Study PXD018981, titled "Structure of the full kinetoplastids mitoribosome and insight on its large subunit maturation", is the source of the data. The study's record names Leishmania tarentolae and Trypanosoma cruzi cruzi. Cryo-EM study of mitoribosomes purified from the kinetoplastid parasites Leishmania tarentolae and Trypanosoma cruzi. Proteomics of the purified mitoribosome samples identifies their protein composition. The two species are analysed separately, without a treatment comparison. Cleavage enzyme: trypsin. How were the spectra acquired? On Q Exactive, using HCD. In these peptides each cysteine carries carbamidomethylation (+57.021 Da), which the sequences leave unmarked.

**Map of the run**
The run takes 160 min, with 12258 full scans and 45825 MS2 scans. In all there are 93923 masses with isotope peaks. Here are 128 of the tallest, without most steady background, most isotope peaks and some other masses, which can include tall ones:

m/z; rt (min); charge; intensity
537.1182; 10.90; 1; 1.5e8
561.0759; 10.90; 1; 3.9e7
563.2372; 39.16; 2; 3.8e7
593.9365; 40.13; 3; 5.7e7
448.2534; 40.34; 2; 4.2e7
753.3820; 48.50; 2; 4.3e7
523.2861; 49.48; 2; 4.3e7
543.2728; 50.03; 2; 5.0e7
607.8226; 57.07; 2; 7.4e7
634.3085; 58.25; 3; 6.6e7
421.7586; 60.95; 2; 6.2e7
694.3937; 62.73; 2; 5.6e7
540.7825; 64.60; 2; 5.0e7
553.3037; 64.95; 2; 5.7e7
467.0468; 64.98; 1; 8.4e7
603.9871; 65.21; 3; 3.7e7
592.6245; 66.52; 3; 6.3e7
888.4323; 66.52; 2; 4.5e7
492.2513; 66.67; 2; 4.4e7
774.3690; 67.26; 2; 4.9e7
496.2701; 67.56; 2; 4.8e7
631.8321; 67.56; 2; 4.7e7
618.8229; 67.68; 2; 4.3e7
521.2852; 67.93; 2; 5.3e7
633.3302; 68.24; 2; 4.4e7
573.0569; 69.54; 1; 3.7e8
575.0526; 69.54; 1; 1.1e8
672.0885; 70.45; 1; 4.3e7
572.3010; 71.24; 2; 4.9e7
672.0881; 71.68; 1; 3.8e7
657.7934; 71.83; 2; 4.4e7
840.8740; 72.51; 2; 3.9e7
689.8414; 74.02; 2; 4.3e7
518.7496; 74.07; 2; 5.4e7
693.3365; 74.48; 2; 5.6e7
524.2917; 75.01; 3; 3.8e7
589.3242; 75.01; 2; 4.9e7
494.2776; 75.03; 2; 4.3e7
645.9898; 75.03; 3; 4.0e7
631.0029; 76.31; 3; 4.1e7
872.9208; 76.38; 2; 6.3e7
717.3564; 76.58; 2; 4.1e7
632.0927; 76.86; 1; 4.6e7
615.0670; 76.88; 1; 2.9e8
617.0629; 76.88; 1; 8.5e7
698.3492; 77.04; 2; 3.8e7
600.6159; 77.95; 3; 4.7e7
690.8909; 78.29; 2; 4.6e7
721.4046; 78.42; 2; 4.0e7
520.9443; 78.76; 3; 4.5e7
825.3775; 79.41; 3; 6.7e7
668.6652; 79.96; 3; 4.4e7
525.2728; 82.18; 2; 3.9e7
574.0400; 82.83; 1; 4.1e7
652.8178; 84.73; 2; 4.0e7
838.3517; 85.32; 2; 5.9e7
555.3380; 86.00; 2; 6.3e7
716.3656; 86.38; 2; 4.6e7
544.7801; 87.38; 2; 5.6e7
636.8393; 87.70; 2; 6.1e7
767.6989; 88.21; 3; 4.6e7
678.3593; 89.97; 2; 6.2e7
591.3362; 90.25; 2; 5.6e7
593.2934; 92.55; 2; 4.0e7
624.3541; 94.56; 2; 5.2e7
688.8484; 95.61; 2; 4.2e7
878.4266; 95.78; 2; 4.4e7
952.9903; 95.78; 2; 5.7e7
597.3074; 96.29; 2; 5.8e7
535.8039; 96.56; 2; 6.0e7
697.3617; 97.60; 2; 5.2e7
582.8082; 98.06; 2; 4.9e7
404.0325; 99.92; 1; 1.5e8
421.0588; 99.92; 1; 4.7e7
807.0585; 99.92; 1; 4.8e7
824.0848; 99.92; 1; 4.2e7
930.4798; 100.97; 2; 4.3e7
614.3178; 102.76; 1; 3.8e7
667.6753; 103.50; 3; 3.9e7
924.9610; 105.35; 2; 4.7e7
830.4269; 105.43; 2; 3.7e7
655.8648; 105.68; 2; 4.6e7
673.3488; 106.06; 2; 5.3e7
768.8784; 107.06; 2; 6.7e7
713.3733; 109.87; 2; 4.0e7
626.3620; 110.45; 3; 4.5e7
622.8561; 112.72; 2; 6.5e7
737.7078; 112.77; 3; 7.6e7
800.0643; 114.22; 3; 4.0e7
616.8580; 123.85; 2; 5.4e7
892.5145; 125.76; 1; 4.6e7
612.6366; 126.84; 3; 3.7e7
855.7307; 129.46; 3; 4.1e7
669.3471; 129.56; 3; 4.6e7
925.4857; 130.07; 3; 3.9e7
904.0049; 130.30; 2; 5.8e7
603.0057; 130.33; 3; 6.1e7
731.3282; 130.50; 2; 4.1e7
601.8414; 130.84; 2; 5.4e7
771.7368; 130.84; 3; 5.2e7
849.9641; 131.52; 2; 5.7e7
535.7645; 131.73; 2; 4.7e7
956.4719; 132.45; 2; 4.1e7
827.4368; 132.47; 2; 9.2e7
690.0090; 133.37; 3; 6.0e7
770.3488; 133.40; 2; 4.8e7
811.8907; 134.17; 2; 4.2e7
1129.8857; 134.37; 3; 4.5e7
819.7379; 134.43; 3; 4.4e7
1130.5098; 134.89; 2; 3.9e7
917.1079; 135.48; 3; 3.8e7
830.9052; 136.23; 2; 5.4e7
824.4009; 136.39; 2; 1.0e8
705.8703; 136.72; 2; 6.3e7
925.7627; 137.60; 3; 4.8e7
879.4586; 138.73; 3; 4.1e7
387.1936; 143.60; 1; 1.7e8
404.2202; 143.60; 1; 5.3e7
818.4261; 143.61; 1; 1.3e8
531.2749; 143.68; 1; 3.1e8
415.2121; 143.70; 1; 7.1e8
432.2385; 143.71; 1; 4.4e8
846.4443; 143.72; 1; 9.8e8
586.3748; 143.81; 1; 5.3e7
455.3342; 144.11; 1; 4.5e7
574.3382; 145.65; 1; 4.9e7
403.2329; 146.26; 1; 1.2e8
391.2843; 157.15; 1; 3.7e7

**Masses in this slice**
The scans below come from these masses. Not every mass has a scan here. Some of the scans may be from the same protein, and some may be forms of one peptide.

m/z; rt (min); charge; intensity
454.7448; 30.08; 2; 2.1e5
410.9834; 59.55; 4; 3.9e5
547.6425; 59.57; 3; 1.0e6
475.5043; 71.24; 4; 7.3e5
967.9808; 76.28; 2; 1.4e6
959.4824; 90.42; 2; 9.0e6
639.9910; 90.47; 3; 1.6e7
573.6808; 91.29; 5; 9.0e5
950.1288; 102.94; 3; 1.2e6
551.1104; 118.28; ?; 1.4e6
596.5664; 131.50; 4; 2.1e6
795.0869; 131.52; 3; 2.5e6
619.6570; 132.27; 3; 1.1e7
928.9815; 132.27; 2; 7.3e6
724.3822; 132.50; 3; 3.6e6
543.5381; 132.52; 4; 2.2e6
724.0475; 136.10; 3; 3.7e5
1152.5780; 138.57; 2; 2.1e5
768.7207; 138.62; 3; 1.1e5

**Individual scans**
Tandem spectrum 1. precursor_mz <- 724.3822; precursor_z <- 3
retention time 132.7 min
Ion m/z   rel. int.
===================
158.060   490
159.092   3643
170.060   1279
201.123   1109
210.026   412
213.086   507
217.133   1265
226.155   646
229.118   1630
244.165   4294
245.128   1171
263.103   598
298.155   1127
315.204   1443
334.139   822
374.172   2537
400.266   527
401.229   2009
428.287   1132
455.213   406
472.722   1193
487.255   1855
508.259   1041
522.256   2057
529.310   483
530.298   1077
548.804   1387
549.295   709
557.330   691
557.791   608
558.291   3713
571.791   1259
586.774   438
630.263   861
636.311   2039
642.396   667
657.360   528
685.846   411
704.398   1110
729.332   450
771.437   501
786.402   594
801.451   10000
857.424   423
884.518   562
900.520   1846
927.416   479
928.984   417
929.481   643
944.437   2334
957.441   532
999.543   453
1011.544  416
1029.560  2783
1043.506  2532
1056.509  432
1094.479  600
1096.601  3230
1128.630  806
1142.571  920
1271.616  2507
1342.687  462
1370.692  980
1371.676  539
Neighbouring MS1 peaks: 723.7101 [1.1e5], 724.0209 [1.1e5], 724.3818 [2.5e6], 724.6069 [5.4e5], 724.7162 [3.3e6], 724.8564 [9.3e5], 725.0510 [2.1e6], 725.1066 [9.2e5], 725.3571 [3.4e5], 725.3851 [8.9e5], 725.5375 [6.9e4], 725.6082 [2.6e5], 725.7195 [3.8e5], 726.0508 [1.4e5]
Likeliest peptide: WKGRDWDVVEVPFELAPK
Posterior probability: 99%
Fragment annotation:
159.092,immonium W
201.123,VE-CO internal
217.133,PF-CO internal
226.155,y2-H2O
229.118,VE internal
244.165,y2
245.128,PF internal
298.155,b2-NH3
315.204,y3
374.172,PFE internal
401.229,y7++
428.287,y4
472.722,b7++
487.255,PFEL internal
522.256,b8++
557.330,y5
558.291,PFELA internal
571.791,b9++
636.311,b10++
685.846,b11++
704.398,y6
801.451,y7
900.520,y8
927.416,b7-NH3
944.437,b7
1011.544,y9-H2O
1029.560,y9
1043.506,b8
1128.630,y10
1142.571,b9
1271.616,b10
1342.687,a11
1370.692,b11
Likely co-fragmented peptide: TGPFDRQYEMQDFALPDLELEKPR, 4+, precursor 724.61. Ions: y3 400.266, y4 529.310, y5 642.396, y6 771.437, y7 884.518, y8 999.543, y9 1096.601

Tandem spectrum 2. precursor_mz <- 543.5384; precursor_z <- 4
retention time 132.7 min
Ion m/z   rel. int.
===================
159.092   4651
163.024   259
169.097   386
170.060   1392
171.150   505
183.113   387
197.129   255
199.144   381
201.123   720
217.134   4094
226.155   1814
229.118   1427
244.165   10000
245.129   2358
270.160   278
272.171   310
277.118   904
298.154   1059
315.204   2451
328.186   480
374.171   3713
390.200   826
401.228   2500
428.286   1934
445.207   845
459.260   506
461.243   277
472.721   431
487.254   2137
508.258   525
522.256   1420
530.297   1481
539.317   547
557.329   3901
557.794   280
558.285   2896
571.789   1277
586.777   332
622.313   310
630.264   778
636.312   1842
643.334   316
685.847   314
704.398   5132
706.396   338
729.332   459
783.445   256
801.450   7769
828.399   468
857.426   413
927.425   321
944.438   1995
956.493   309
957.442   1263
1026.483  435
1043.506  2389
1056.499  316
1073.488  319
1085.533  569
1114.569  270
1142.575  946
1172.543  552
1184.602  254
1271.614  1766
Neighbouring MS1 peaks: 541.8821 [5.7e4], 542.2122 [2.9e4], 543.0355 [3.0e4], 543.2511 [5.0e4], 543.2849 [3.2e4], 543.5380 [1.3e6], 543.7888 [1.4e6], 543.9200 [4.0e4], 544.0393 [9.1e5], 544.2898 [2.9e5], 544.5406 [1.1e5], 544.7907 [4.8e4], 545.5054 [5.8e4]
The same neutral mass as scan 1, at another charge and at about the same time. Recurring here: that scan's b11++, y2, y3, y4, y5, y6, y7 and y7++.
Likeliest peptide: WKGRDWDVVEVPFELAPK
Posterior probability: 99%
Fragment annotation:
159.092,immonium W
169.097,AP internal
171.150,VV-CO internal
197.129,VP internal
199.144,VV internal
201.123,VE-CO internal
217.134,PF-CO internal
226.155,y2-H2O
229.118,VE internal
244.165,y2
245.129,PF internal
270.160,y5-H2O++
277.118,FE internal
298.154,b2-NH3
315.204,y3
328.186,VVE internal
374.171,PFE internal
390.200,FEL internal
401.228,y7++
428.286,y4
461.243,FELA internal
472.721,b7++
487.254,PFEL internal
522.256,b8++
539.317,y5-H2O
557.329,y5
571.789,b9++
636.312,b10++
643.334,b5
685.847,b11++
704.398,y6
783.445,y7-H2O
801.450,y7
944.438,b7
1026.483,b8-NH3
1043.506,b8
1142.575,b9
1271.614,b10

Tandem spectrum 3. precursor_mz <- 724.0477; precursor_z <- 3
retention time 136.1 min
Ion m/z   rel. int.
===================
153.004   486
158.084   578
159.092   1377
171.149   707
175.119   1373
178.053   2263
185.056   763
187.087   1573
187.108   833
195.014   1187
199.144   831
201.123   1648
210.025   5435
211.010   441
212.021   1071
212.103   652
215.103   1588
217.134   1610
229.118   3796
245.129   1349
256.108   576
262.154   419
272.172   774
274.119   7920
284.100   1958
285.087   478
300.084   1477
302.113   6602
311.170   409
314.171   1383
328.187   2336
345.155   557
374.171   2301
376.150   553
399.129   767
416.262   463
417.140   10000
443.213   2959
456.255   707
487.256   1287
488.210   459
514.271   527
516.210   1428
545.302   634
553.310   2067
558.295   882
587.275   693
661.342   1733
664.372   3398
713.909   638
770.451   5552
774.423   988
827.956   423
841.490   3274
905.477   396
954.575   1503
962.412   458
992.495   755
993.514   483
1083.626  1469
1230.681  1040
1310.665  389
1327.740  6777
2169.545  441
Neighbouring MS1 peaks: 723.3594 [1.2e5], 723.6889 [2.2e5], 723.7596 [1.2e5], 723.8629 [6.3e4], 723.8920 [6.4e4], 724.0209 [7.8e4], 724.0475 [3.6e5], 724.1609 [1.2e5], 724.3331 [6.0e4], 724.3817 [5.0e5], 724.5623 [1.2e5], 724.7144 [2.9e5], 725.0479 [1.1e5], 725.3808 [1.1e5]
Likeliest peptide: DWDVVEVPFELAPKELQR
Posterior probability: 99%
Fragment annotation:
159.092,immonium W
171.149,VV-CO internal
175.119,y1
187.108,DV-CO internal
199.144,VV internal
201.123,VE-CO internal
215.103,DV internal
217.134,PF-CO internal
229.118,VE internal
245.129,PF internal
274.119,a2
284.100,b2-H2O
302.113,b2
314.171,DVV internal
328.187,VVE internal
374.171,PFE internal
399.129,b3-H2O
416.262,y3
417.140,b3
443.213,DVVE internal
487.256,PFEL internal
516.210,b4
545.302,y4
558.295,PFELA internal
664.372,y11++
713.909,y12++
770.451,y6
827.956,y14++
841.490,y7
954.575,y8
1083.626,y9
1230.681,y10
1327.740,y11
Likely co-fragmented peptide: RM(+15.99)PWPYDLTSMIFNQPR, 3+, precursor 723.35. Ions: y2 272.172, y4 514.271, b4 587.275, y5 661.342, y6 774.423, y8 992.495

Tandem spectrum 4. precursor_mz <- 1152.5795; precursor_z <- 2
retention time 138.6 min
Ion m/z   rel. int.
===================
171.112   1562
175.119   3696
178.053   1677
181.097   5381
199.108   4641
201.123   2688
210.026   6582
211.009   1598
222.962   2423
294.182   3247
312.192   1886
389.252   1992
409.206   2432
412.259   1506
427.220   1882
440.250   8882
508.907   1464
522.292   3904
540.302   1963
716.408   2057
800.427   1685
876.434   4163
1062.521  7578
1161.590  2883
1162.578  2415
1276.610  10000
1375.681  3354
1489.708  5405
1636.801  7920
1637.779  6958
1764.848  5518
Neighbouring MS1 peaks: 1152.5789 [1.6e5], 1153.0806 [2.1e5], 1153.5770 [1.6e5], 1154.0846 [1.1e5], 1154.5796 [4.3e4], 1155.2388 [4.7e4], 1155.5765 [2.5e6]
Likeliest peptide: DLPTLQFNVDVWCAQQTLR
Posterior probability: 99%
Fragment annotation:
171.112,PT-CO internal
175.119,y1
181.097,PT-H2O internal
199.108,PT internal
201.123,a2
294.182,LPT-H2O internal
312.192,LPT internal
389.252,y3
409.206,b4-H2O
427.220,b4
440.250,PTLQ internal
522.292,b5-H2O
540.302,b5
716.408,y6
876.434,y7
1062.521,y8
1161.590,y9
1276.610,y10
1375.681,y11
1489.708,y12
1636.801,y13
1764.848,y14

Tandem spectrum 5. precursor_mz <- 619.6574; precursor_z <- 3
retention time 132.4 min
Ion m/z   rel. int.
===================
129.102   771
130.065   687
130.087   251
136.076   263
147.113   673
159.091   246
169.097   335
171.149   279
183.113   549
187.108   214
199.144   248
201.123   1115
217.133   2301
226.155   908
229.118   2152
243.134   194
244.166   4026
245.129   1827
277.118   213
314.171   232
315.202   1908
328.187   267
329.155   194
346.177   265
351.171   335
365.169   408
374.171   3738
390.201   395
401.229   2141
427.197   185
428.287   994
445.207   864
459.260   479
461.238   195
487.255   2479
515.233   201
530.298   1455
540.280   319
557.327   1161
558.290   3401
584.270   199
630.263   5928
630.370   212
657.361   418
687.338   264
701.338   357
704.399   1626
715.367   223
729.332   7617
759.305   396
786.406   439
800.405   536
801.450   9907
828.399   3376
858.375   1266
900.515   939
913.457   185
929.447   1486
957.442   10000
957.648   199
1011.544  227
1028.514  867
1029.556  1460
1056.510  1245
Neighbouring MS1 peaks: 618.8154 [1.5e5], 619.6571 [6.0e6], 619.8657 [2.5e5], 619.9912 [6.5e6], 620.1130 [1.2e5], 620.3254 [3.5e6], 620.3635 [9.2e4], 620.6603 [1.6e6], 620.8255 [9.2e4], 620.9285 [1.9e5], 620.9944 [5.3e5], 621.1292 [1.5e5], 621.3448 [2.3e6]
Against scan 2, this peptide measures about 314.17 Da lighter. Shared peaks include that scan's y2, y3, y4, y5, y6, y7 and y7++. Moved by the same mass, divided by the ion's charge: that scan's b5 to 329.155 (b3 here), b7 to 630.263 (b5 here), b8 to 729.332 (b6 here), b8++ to 365.169 (b6++ here), b9 to 828.399 (b7 here).
Likeliest peptide: GRDWDVVEVPFELAPK
Posterior probability: 99%
Fragment annotation:
129.102,y1-H2O
130.087,y1-NH3
147.113,y1
159.091,immonium W
169.097,AP internal
171.149,VV-CO internal
199.144,VV internal
201.123,VE-CO internal
217.133,PF-CO internal
226.155,y2-H2O
229.118,VE internal
243.134,EL internal
244.166,y2
245.129,PF internal
277.118,FE internal
314.171,DVV internal
315.202,y3
328.187,VVE internal
329.155,b3
365.169,b6++
374.171,PFE internal
390.201,FEL internal
401.229,y7++
428.287,y4
461.238,FELA internal
487.255,PFEL internal
515.233,b4
557.327,y5
558.290,PFELA internal
630.263,b5
701.338,a6
704.399,y6
729.332,b6
800.405,a7
801.450,y7
828.399,b7
900.515,y8
929.447,a8
957.442,b8
1011.544,y9-H2O
1028.514,a9
1029.556,y9
1056.510,b9

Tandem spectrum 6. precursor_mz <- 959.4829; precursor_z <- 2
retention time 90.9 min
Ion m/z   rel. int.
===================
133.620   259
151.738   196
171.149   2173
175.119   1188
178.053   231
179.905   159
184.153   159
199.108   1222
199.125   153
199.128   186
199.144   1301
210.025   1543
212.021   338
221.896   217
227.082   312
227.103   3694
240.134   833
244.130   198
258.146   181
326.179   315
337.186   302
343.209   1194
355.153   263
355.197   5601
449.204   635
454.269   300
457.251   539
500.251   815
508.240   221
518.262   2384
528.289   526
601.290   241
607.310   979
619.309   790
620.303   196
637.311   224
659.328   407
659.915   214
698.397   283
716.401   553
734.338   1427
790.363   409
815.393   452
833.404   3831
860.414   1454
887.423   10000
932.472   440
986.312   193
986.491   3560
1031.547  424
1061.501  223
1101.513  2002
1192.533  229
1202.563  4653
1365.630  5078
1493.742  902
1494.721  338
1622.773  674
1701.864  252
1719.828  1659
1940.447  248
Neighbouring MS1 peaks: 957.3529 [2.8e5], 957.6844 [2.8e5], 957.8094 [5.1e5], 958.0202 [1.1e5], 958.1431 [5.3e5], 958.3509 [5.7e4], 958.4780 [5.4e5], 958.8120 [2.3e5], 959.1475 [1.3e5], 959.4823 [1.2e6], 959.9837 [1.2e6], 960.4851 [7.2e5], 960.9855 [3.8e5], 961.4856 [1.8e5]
Likeliest peptide: VVPEKYTDVPMMANPAR
Posterior probability: 99%
Fragment annotation:
171.149,a2
175.119,y1
199.108,PE-CO internal
199.144,b2
227.103,PE internal
240.134,EK-H2O internal
258.146,EK internal
326.179,y3-NH3
337.186,PEK-H2O internal
343.209,y3
355.197,PEK internal
454.269,VPEK internal
457.251,y4
508.240,KYTD internal
518.262,PEKY internal
528.289,y5
619.309,PEKYT internal
659.328,y6
698.397,b6-H2O
716.401,b6
734.338,PEKYTD internal
790.363,y7
860.414,y15++
887.423,y8
932.472,b8
986.491,y9
1031.547,b9
1101.513,y10
1202.563,y11
1365.630,y12
1493.742,y13
1622.773,y14
1719.828,y15

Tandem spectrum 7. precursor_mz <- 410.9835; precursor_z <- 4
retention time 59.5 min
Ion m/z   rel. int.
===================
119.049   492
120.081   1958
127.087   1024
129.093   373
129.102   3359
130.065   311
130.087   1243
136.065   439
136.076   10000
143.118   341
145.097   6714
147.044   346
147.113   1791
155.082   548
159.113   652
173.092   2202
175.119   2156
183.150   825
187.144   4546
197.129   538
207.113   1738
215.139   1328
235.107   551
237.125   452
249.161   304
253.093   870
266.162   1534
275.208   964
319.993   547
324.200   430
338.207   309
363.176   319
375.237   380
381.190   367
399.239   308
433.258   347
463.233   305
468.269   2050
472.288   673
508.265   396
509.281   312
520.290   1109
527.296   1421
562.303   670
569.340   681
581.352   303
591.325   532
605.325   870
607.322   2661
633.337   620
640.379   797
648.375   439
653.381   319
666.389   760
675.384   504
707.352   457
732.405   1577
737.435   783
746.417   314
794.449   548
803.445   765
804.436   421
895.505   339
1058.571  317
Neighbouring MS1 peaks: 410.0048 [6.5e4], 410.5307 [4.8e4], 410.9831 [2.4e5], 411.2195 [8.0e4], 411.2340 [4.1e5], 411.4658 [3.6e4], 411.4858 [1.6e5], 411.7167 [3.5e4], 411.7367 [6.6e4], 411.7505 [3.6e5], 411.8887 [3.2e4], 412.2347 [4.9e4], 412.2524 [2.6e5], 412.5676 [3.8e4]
Likeliest peptide: TAYLREIGPIDHKK
Posterior probability: 99%
Fragment annotation:
129.102,y1-H2O
130.087,y1-NH3
136.076,immonium Y
145.097,a2
147.113,y1
155.082,b2-H2O
173.092,b2
275.208,y2
381.190,DHK internal
399.239,LRE internal
433.258,YLR internal
463.233,PIDH internal
509.281,y4-H2O
527.296,y4
562.303,YLRE internal
591.325,PIDHK internal
640.379,y5
653.381,y11++
737.435,y6
794.449,y7

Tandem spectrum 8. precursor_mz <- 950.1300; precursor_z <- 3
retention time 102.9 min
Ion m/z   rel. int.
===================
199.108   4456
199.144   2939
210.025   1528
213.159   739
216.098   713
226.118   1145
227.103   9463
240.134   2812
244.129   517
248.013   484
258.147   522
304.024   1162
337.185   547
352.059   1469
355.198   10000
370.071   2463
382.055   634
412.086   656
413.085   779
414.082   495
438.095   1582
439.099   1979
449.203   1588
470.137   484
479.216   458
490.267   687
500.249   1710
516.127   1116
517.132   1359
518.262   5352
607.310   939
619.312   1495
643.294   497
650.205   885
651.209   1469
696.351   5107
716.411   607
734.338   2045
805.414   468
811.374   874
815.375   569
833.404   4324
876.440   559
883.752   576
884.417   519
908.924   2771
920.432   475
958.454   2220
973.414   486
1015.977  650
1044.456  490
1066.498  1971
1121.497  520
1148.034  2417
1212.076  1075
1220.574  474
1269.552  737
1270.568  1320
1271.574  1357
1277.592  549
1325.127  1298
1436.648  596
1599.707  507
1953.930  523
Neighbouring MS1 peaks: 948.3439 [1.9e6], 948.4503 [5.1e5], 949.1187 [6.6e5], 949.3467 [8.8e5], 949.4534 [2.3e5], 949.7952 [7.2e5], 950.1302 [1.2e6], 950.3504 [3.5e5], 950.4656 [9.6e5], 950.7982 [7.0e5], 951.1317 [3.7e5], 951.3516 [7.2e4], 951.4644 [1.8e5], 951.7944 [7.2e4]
Likeliest peptide: VVPEKYTDVPMMANPARHDYMNIR isolated at M+1
Posterior probability: 90%
Fragment annotation:
199.144,b2
337.185,PEK-H2O internal
355.198,PEK internal
479.216,YTDV internal
518.262,PEKY internal
619.312,PEKYT internal
696.351,y5
716.411,b6
734.338,PEKYTD internal
811.374,y6
883.752,y22+++
908.924,y15++
958.454,y16++
1015.977,y17++
1066.498,y18++
1148.034,y19++
1212.076,y20++
1271.574,b22-H2O++
1325.127,y22++

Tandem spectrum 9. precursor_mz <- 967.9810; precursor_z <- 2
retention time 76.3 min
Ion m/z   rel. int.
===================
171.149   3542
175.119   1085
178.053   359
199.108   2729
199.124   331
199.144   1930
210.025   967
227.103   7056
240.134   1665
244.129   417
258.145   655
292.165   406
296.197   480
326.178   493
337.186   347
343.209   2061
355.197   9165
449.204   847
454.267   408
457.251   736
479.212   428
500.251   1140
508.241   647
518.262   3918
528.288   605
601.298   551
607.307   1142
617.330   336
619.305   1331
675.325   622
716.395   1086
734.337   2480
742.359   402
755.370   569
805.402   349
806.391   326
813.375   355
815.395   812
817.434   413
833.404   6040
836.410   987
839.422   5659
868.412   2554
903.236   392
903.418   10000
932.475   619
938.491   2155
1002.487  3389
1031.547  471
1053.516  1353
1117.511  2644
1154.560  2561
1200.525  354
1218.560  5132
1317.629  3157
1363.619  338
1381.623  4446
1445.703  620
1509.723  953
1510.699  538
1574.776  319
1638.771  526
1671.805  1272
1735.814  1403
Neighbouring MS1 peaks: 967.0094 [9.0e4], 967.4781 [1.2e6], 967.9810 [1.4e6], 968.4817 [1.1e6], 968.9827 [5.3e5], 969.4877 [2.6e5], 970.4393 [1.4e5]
Likeliest peptide: VVPEKYTDVPMM(+15.99)ANPAR isolated at M+1
Posterior probability: 95%
Fragment annotation:
171.149,a2
175.119,y1
199.108,PE-CO internal
199.144,b2
227.103,PE internal
240.134,EK-H2O internal
258.145,EK internal
292.165,KY internal
296.197,b3
337.186,PEK-H2O internal
343.209,y3
355.197,PEK internal
454.267,VPEK internal
457.251,y4
479.212,YTDV internal
508.241,KYTD internal
518.262,PEKY internal
528.288,y5
619.305,PEKYT internal
675.325,y6
716.395,b6
734.337,PEKYTD internal
755.370,y13++
836.410,y15-CH4SO++
839.422,y8-CH4SO
868.412,y15++
903.418,y8
932.475,b8
938.491,y9-CH4SO
1002.487,y9
1031.547,b9
1053.516,y10-CH4SO
1117.511,y10
1154.560,y11-CH4SO
1218.560,y11
1317.629,y12-CH4SO
1363.619,y12-H2O
1381.623,y12
1509.723,y13
1638.771,y14
1735.814,y15

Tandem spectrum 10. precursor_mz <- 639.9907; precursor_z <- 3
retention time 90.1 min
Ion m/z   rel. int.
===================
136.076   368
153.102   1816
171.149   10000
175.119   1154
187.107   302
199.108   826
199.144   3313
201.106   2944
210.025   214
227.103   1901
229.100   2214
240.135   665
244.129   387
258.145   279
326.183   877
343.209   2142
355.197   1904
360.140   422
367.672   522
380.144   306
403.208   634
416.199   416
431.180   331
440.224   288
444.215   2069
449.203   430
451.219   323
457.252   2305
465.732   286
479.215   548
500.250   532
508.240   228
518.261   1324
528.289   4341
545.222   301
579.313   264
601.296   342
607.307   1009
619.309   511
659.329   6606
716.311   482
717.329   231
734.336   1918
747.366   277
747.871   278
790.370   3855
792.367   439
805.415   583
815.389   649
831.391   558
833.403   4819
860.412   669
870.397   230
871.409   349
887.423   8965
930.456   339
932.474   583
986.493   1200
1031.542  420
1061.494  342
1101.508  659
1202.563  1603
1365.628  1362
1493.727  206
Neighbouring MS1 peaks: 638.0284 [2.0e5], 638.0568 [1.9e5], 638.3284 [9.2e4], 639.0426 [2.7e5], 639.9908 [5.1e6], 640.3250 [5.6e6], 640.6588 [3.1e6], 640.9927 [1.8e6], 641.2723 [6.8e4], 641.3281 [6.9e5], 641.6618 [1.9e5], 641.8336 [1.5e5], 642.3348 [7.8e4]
The same neutral mass as scan 6, at another charge. Shared peaks include scan 6's y7, y8, y9, y10, y11, y12, y13 and y15++.
Likeliest peptide: VVPEKYTDVPMMANPAR
Posterior probability: 99%
Fragment annotation:
136.076,immonium Y
171.149,a2
175.119,y1
199.108,PE-CO internal
199.144,b2
201.106,PM-CO internal
227.103,PE internal
229.100,PM internal
240.135,EK-H2O internal
258.145,EK internal
326.183,y3-NH3
343.209,y3
355.197,PEK internal
360.140,PMM internal
380.144,YTD internal
431.180,PMMA internal
440.224,y4-NH3
444.215,y8++
457.252,y4
479.215,YTDV internal
508.240,KYTD internal
518.261,PEKY internal
528.289,y5
545.222,PMMAN internal
619.309,PEKYT internal
659.329,y6
734.336,PEKYTD internal
747.366,y13++
747.871,y13++ isotope
790.370,y7
860.412,y15++
870.397,y8-NH3
887.423,y8
932.474,b8
986.493,y9
1031.542,b9
1101.508,y10
1202.563,y11
1365.628,y12
1493.727,y13

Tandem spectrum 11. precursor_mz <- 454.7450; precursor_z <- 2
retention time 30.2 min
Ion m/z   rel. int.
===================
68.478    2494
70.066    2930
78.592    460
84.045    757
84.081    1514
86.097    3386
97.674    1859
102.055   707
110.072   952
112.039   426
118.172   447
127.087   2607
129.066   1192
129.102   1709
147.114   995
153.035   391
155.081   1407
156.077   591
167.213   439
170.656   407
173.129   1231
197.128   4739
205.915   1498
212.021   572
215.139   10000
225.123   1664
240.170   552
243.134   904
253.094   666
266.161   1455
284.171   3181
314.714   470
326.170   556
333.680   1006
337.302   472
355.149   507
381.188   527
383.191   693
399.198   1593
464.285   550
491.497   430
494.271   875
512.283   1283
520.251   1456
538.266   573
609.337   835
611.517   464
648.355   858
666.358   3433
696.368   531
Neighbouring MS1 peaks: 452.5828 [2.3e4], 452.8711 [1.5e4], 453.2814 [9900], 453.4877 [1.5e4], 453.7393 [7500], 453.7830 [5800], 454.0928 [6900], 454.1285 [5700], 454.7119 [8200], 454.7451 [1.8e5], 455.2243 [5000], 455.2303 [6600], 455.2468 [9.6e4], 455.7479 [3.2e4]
Likeliest peptide: EIGPIDHK
Posterior probability: 99%
Fragment annotation:
70.066,immonium P
84.045,immonium E-H2O
84.081,immonium K-NH3
86.097,immonium L/I
102.055,a1
110.072,immonium H
127.087,GP-CO internal
129.102,y1-H2O
147.114,y1
155.081,GP internal
215.139,a2
225.123,b2-H2O
243.134,b2
253.094,DH internal
266.161,y2-H2O
284.171,y2
326.170,PID internal
333.680,y6++
381.188,y3-H2O
383.191,GPID internal
399.198,y3
494.271,y4-H2O
512.283,y4
609.337,y5
666.358,y6

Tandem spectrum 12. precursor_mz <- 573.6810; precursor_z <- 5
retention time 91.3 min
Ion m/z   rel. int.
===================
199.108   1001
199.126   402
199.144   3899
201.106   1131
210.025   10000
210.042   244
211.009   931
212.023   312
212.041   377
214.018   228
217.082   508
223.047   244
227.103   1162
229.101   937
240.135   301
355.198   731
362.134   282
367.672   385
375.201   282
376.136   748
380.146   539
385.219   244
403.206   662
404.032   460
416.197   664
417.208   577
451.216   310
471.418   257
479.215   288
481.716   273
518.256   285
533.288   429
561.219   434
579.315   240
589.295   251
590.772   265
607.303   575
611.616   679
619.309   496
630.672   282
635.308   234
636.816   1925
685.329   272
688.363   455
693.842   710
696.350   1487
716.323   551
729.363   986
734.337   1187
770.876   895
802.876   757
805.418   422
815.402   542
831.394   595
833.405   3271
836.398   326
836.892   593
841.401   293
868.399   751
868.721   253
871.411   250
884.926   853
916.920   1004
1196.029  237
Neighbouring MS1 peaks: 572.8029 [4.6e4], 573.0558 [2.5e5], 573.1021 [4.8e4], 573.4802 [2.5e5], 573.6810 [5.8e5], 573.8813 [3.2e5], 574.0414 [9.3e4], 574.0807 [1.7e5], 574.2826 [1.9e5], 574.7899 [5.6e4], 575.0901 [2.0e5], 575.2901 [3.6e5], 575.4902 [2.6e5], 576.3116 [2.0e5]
Likeliest peptide: VVPEKYTDVPMM(+15.99)ANPARHDYMNIR isolated at M+1
Posterior probability: 85%
Other candidates: VVPEKYTDVPM(+15.99)MANPARHDYMNIR isolated at M+1, probability 5%
Too few site-determining ions to place the modification firmly.
Fragment annotation for the first candidate:
199.144,b2
355.198,PEK internal
362.134,YTD-H2O internal
376.136,PMM(+15.99) internal
380.146,YTD internal
385.219,y3-NH3
479.215,YTDV internal
533.288,y4
561.219,PMM(+15.99)AN internal
611.616,y15+++
619.309,PEKYT internal
636.816,y10++
685.329,y11-NH3++
693.842,y11++
696.350,y5
729.363,y12++
734.337,PEKYTD internal
770.876,y13-CH4SO++
802.876,y13++
836.398,b15-NH3++
868.399,y14++
871.411,b16-H2O++
884.926,y15-CH4SO++
916.920,y15++

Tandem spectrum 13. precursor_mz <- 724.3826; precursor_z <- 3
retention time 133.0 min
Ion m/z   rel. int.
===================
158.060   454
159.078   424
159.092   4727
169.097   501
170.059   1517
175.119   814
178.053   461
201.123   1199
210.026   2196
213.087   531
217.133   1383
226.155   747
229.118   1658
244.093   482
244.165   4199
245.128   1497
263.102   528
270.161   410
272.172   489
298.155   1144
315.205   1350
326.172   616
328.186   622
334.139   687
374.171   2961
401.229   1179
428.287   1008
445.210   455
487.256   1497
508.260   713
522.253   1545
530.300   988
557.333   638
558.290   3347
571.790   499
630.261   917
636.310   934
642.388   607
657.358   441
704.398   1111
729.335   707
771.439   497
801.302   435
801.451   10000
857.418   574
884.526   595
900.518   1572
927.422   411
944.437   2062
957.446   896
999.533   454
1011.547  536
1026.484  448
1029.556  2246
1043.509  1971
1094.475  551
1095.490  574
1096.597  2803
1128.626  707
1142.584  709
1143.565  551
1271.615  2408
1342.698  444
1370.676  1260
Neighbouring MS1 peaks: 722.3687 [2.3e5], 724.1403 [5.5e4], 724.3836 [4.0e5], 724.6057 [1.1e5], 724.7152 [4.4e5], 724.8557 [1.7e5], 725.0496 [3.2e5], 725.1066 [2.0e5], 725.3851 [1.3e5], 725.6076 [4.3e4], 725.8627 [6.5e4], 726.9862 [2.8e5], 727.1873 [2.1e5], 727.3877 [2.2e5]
Same precursor as scan 1 and at about the same time. The peaks in common include scan 1's y4, y5, y6, y7, y7++, y8, y9 and y10.
Likeliest peptide: WKGRDWDVVEVPFELAPK
Posterior probability: 99%
Fragment annotation:
159.092,immonium W
169.097,AP internal
201.123,VE-CO internal
217.133,PF-CO internal
226.155,y2-H2O
229.118,VE internal
244.165,y2
245.128,PF internal
270.161,y5-H2O++
298.155,b2-NH3
315.205,y3
326.172,EVP internal
328.186,VVE internal
374.171,PFE internal
401.229,y7++
428.287,y4
487.256,PFEL internal
522.253,b8++
557.333,y5
558.290,PFELA internal
571.790,b9++
636.310,b10++
704.398,y6
801.451,y7
900.518,y8
927.422,b7-NH3
944.437,b7
1011.547,y9-H2O
1026.484,b8-NH3
1029.556,y9
1043.509,b8
1128.626,y10
1142.584,b9
1271.615,b10
1342.698,a11
1370.676,b11

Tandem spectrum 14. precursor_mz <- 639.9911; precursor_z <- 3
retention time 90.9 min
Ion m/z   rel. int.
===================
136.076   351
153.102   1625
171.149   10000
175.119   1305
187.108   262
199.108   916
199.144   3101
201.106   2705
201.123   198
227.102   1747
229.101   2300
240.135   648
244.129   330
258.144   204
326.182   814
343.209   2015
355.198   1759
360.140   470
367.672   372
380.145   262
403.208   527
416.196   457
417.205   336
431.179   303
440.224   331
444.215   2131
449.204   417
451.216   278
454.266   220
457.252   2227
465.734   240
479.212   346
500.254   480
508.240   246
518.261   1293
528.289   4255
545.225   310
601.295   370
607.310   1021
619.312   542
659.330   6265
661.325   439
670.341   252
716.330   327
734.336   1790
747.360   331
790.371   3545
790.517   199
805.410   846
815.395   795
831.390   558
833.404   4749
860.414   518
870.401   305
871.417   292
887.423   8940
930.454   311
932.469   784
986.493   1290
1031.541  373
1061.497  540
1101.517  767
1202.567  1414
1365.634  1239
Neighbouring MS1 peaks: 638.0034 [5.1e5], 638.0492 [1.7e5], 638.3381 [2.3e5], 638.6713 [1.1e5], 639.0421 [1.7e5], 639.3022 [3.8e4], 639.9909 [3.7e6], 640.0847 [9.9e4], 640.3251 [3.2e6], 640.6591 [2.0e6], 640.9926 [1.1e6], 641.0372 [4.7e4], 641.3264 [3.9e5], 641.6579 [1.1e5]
The same neutral mass as scan 6, in a different charge state and at about the same time. The peaks in common include scan 6's y6, y7, y8, y9, y10, y11, y12 and y15++.
Likeliest peptide: VVPEKYTDVPMMANPAR
Posterior probability: 99%
Fragment annotation:
136.076,immonium Y
171.149,a2
175.119,y1
199.108,PE-CO internal
199.144,b2
201.106,PM-CO internal
227.102,PE internal
229.101,PM internal
240.135,EK-H2O internal
258.144,EK internal
326.182,y3-NH3
343.209,y3
355.198,PEK internal
360.140,PMM internal
380.145,YTD internal
431.179,PMMA internal
440.224,y4-NH3
444.215,y8++
454.266,VPEK internal
457.252,y4
479.212,YTDV internal
508.240,KYTD internal
518.261,PEKY internal
528.289,y5
545.225,PMMAN internal
619.312,PEKYT internal
659.330,y6
734.336,PEKYTD internal
747.360,y13++
790.371,y7
860.414,y15++
870.401,y8-NH3
887.423,y8
932.469,b8
986.493,y9
1031.541,b9
1101.517,y10
1202.567,y11
1365.634,y12

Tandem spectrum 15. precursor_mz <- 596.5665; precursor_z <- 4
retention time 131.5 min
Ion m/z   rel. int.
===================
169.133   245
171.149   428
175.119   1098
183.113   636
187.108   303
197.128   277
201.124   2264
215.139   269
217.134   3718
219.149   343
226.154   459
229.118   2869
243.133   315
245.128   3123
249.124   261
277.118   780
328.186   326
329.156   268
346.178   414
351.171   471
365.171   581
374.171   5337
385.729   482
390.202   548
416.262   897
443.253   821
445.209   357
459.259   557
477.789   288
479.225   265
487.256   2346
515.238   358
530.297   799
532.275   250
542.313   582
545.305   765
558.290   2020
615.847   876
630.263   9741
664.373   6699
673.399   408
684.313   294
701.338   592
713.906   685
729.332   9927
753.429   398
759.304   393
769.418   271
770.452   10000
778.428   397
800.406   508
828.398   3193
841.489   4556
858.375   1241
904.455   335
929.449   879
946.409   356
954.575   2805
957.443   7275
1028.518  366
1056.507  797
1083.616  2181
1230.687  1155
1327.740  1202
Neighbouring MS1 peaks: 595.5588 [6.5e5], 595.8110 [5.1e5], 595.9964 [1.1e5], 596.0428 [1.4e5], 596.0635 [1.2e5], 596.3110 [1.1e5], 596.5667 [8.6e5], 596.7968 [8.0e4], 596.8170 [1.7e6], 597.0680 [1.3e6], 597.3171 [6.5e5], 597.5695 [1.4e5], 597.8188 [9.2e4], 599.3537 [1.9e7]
Relative to scan 3, this peptide measures about 213.12 Da heavier. Shared peaks include scan 3's y6, y7, y8, y9, y10, y11, y11++ and y12++. Shifted by that mass: that scan's b2 to 515.238 (b4 here), b3 to 630.263 (b5 here), b4 to 729.332 (b6 here).
Likeliest peptide: GRDWDVVEVPFELAPKELQR
Posterior probability: 99%
Fragment annotation:
169.133,VP-CO internal
175.119,y1
197.128,VP internal
201.124,VE-CO internal
215.139,EL-CO internal
217.134,PF-CO internal
226.154,PK internal
229.118,VE internal
243.133,EL internal
245.128,PF internal
249.124,FE-CO internal
277.118,FE internal
328.186,VVE internal
329.156,b3
365.171,b6++
374.171,PFE internal
385.729,y6++
390.202,FEL internal
416.262,y3
443.253,y11+++
477.789,y8++
479.225,b8++
487.256,PFEL internal
515.238,b4
542.313,y9++
545.305,y4
558.290,PFELA internal
615.847,y10++
630.263,b5
664.373,y11++
673.399,y5
701.338,a6
713.906,y12++
729.332,b6
753.429,y6-NH3
769.418,y13-H2O++
770.452,y6
778.428,y13++
800.406,a7
828.398,b7
841.489,y7
929.449,a8
954.575,y8
957.443,b8
1028.518,a9
1056.507,b9
1083.616,y9
1230.687,y10
1327.740,y11

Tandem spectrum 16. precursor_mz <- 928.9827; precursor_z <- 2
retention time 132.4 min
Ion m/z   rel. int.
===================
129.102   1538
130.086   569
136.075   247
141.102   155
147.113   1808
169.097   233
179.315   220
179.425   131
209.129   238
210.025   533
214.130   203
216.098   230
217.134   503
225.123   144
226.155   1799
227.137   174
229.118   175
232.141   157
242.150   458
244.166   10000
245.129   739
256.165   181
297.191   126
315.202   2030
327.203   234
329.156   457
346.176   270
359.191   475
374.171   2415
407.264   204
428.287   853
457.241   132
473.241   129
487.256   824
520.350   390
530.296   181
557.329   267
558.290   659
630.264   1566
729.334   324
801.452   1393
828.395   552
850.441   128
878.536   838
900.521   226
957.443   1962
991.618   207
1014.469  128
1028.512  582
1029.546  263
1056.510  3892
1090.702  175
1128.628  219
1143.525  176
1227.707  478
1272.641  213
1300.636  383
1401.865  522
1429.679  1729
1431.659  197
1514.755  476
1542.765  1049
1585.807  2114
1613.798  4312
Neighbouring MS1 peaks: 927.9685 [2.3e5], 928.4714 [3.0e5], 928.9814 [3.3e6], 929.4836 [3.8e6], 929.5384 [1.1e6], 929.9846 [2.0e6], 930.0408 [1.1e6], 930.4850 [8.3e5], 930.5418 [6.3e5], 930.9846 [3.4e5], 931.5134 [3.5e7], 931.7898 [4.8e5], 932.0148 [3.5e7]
The same neutral mass as scan 5, at another charge and at about the same time. The peaks in common include that scan's b9, y1, y2, y3, y4, y5, y7 and y8.
Likeliest peptide: GRDWDVVEVPFELAPK
Posterior probability: 99%
Fragment annotation:
129.102,y1-H2O
130.086,y1-NH3
141.102,AP-CO internal
147.113,y1
169.097,AP internal
214.130,b2
217.134,PF-CO internal
226.155,y2-H2O
227.137,y2-NH3
229.118,VE internal
244.166,y2
245.129,PF internal
297.191,y3-H2O
315.202,y3
329.156,b3
374.171,PFE internal
428.287,y4
473.241,EVPF internal
487.256,PFEL internal
557.329,y5
558.290,PFELA internal
630.264,b5
729.334,b6
801.452,y7
828.395,b7
900.521,y8
957.443,b8
1028.512,a9
1056.510,b9
1128.628,y10
1227.707,y11
1272.641,a11
1300.636,b11
1429.679,b12
1514.755,a13
1542.765,b13
1585.807,a14
1613.798,b14
Likely co-fragmented peptide: LQNTPDVVLPPLVIPDK, 2+, precursor 929.54. Ions: b2 242.150, y3 359.191, b4 457.241, y8 878.536, y9 991.618

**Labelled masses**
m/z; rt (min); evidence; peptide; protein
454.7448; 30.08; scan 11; EIGPIDHK; Uncharacterized protein (A0A640KAA9)
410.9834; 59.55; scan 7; TAYLREIGPIDHKK; Uncharacterized protein (A0A640KAA9)
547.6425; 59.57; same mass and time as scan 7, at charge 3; TAYLREIGPIDHKK; Uncharacterized protein (A0A640KAA9)
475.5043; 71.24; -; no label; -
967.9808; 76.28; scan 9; VVPEKYTDVPMM(+15.99)ANPAR isolated at M+1; Uncharacterized protein (A0A640KAA9)
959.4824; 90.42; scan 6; VVPEKYTDVPMMANPAR; Uncharacterized protein (A0A640KAA9)
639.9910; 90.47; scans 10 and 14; VVPEKYTDVPMMANPAR; Uncharacterized protein (A0A640KAA9)
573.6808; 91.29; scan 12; VVPEKYTDVPMM(+15.99)ANPARHDYMNIR isolated at M+1 (site uncertain); Uncharacterized protein (A0A640KAA9)
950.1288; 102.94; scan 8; VVPEKYTDVPMMANPARHDYMNIR isolated at M+1; Uncharacterized protein (A0A640KAA9)
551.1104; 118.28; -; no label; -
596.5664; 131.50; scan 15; GRDWDVVEVPFELAPKELQR; Uncharacterized protein (A0A640KAA9)
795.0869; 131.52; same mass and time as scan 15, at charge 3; GRDWDVVEVPFELAPKELQR; Uncharacterized protein (A0A640KAA9)
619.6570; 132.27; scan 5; GRDWDVVEVPFELAPK; Uncharacterized protein (A0A640KAA9)
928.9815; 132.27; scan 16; GRDWDVVEVPFELAPK; Uncharacterized protein (A0A640KAA9)
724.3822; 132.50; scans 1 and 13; WKGRDWDVVEVPFELAPK; Uncharacterized protein (A0A640KAA9)
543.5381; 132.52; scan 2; WKGRDWDVVEVPFELAPK; Uncharacterized protein (A0A640KAA9)
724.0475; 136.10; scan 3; DWDVVEVPFELAPKELQR; Uncharacterized protein (A0A640KAA9)
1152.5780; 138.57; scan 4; DLPTLQFNVDVWCAQQTLR; Uncharacterized protein (A0A640KAA9)
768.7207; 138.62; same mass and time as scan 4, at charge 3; DLPTLQFNVDVWCAQQTLR; Uncharacterized protein (A0A640KAA9)

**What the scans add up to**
- Scans 1, 2, 3, 4, 5, 6, 7, 8, 9, 10, 11, 12, 13, 14, 15 and 16: 9 peptides of Uncharacterized protein (LtaPh_1015100, A0A640KAA9). These scans cover residues 117-130, 138-156 and 159-204 of its 245 residues.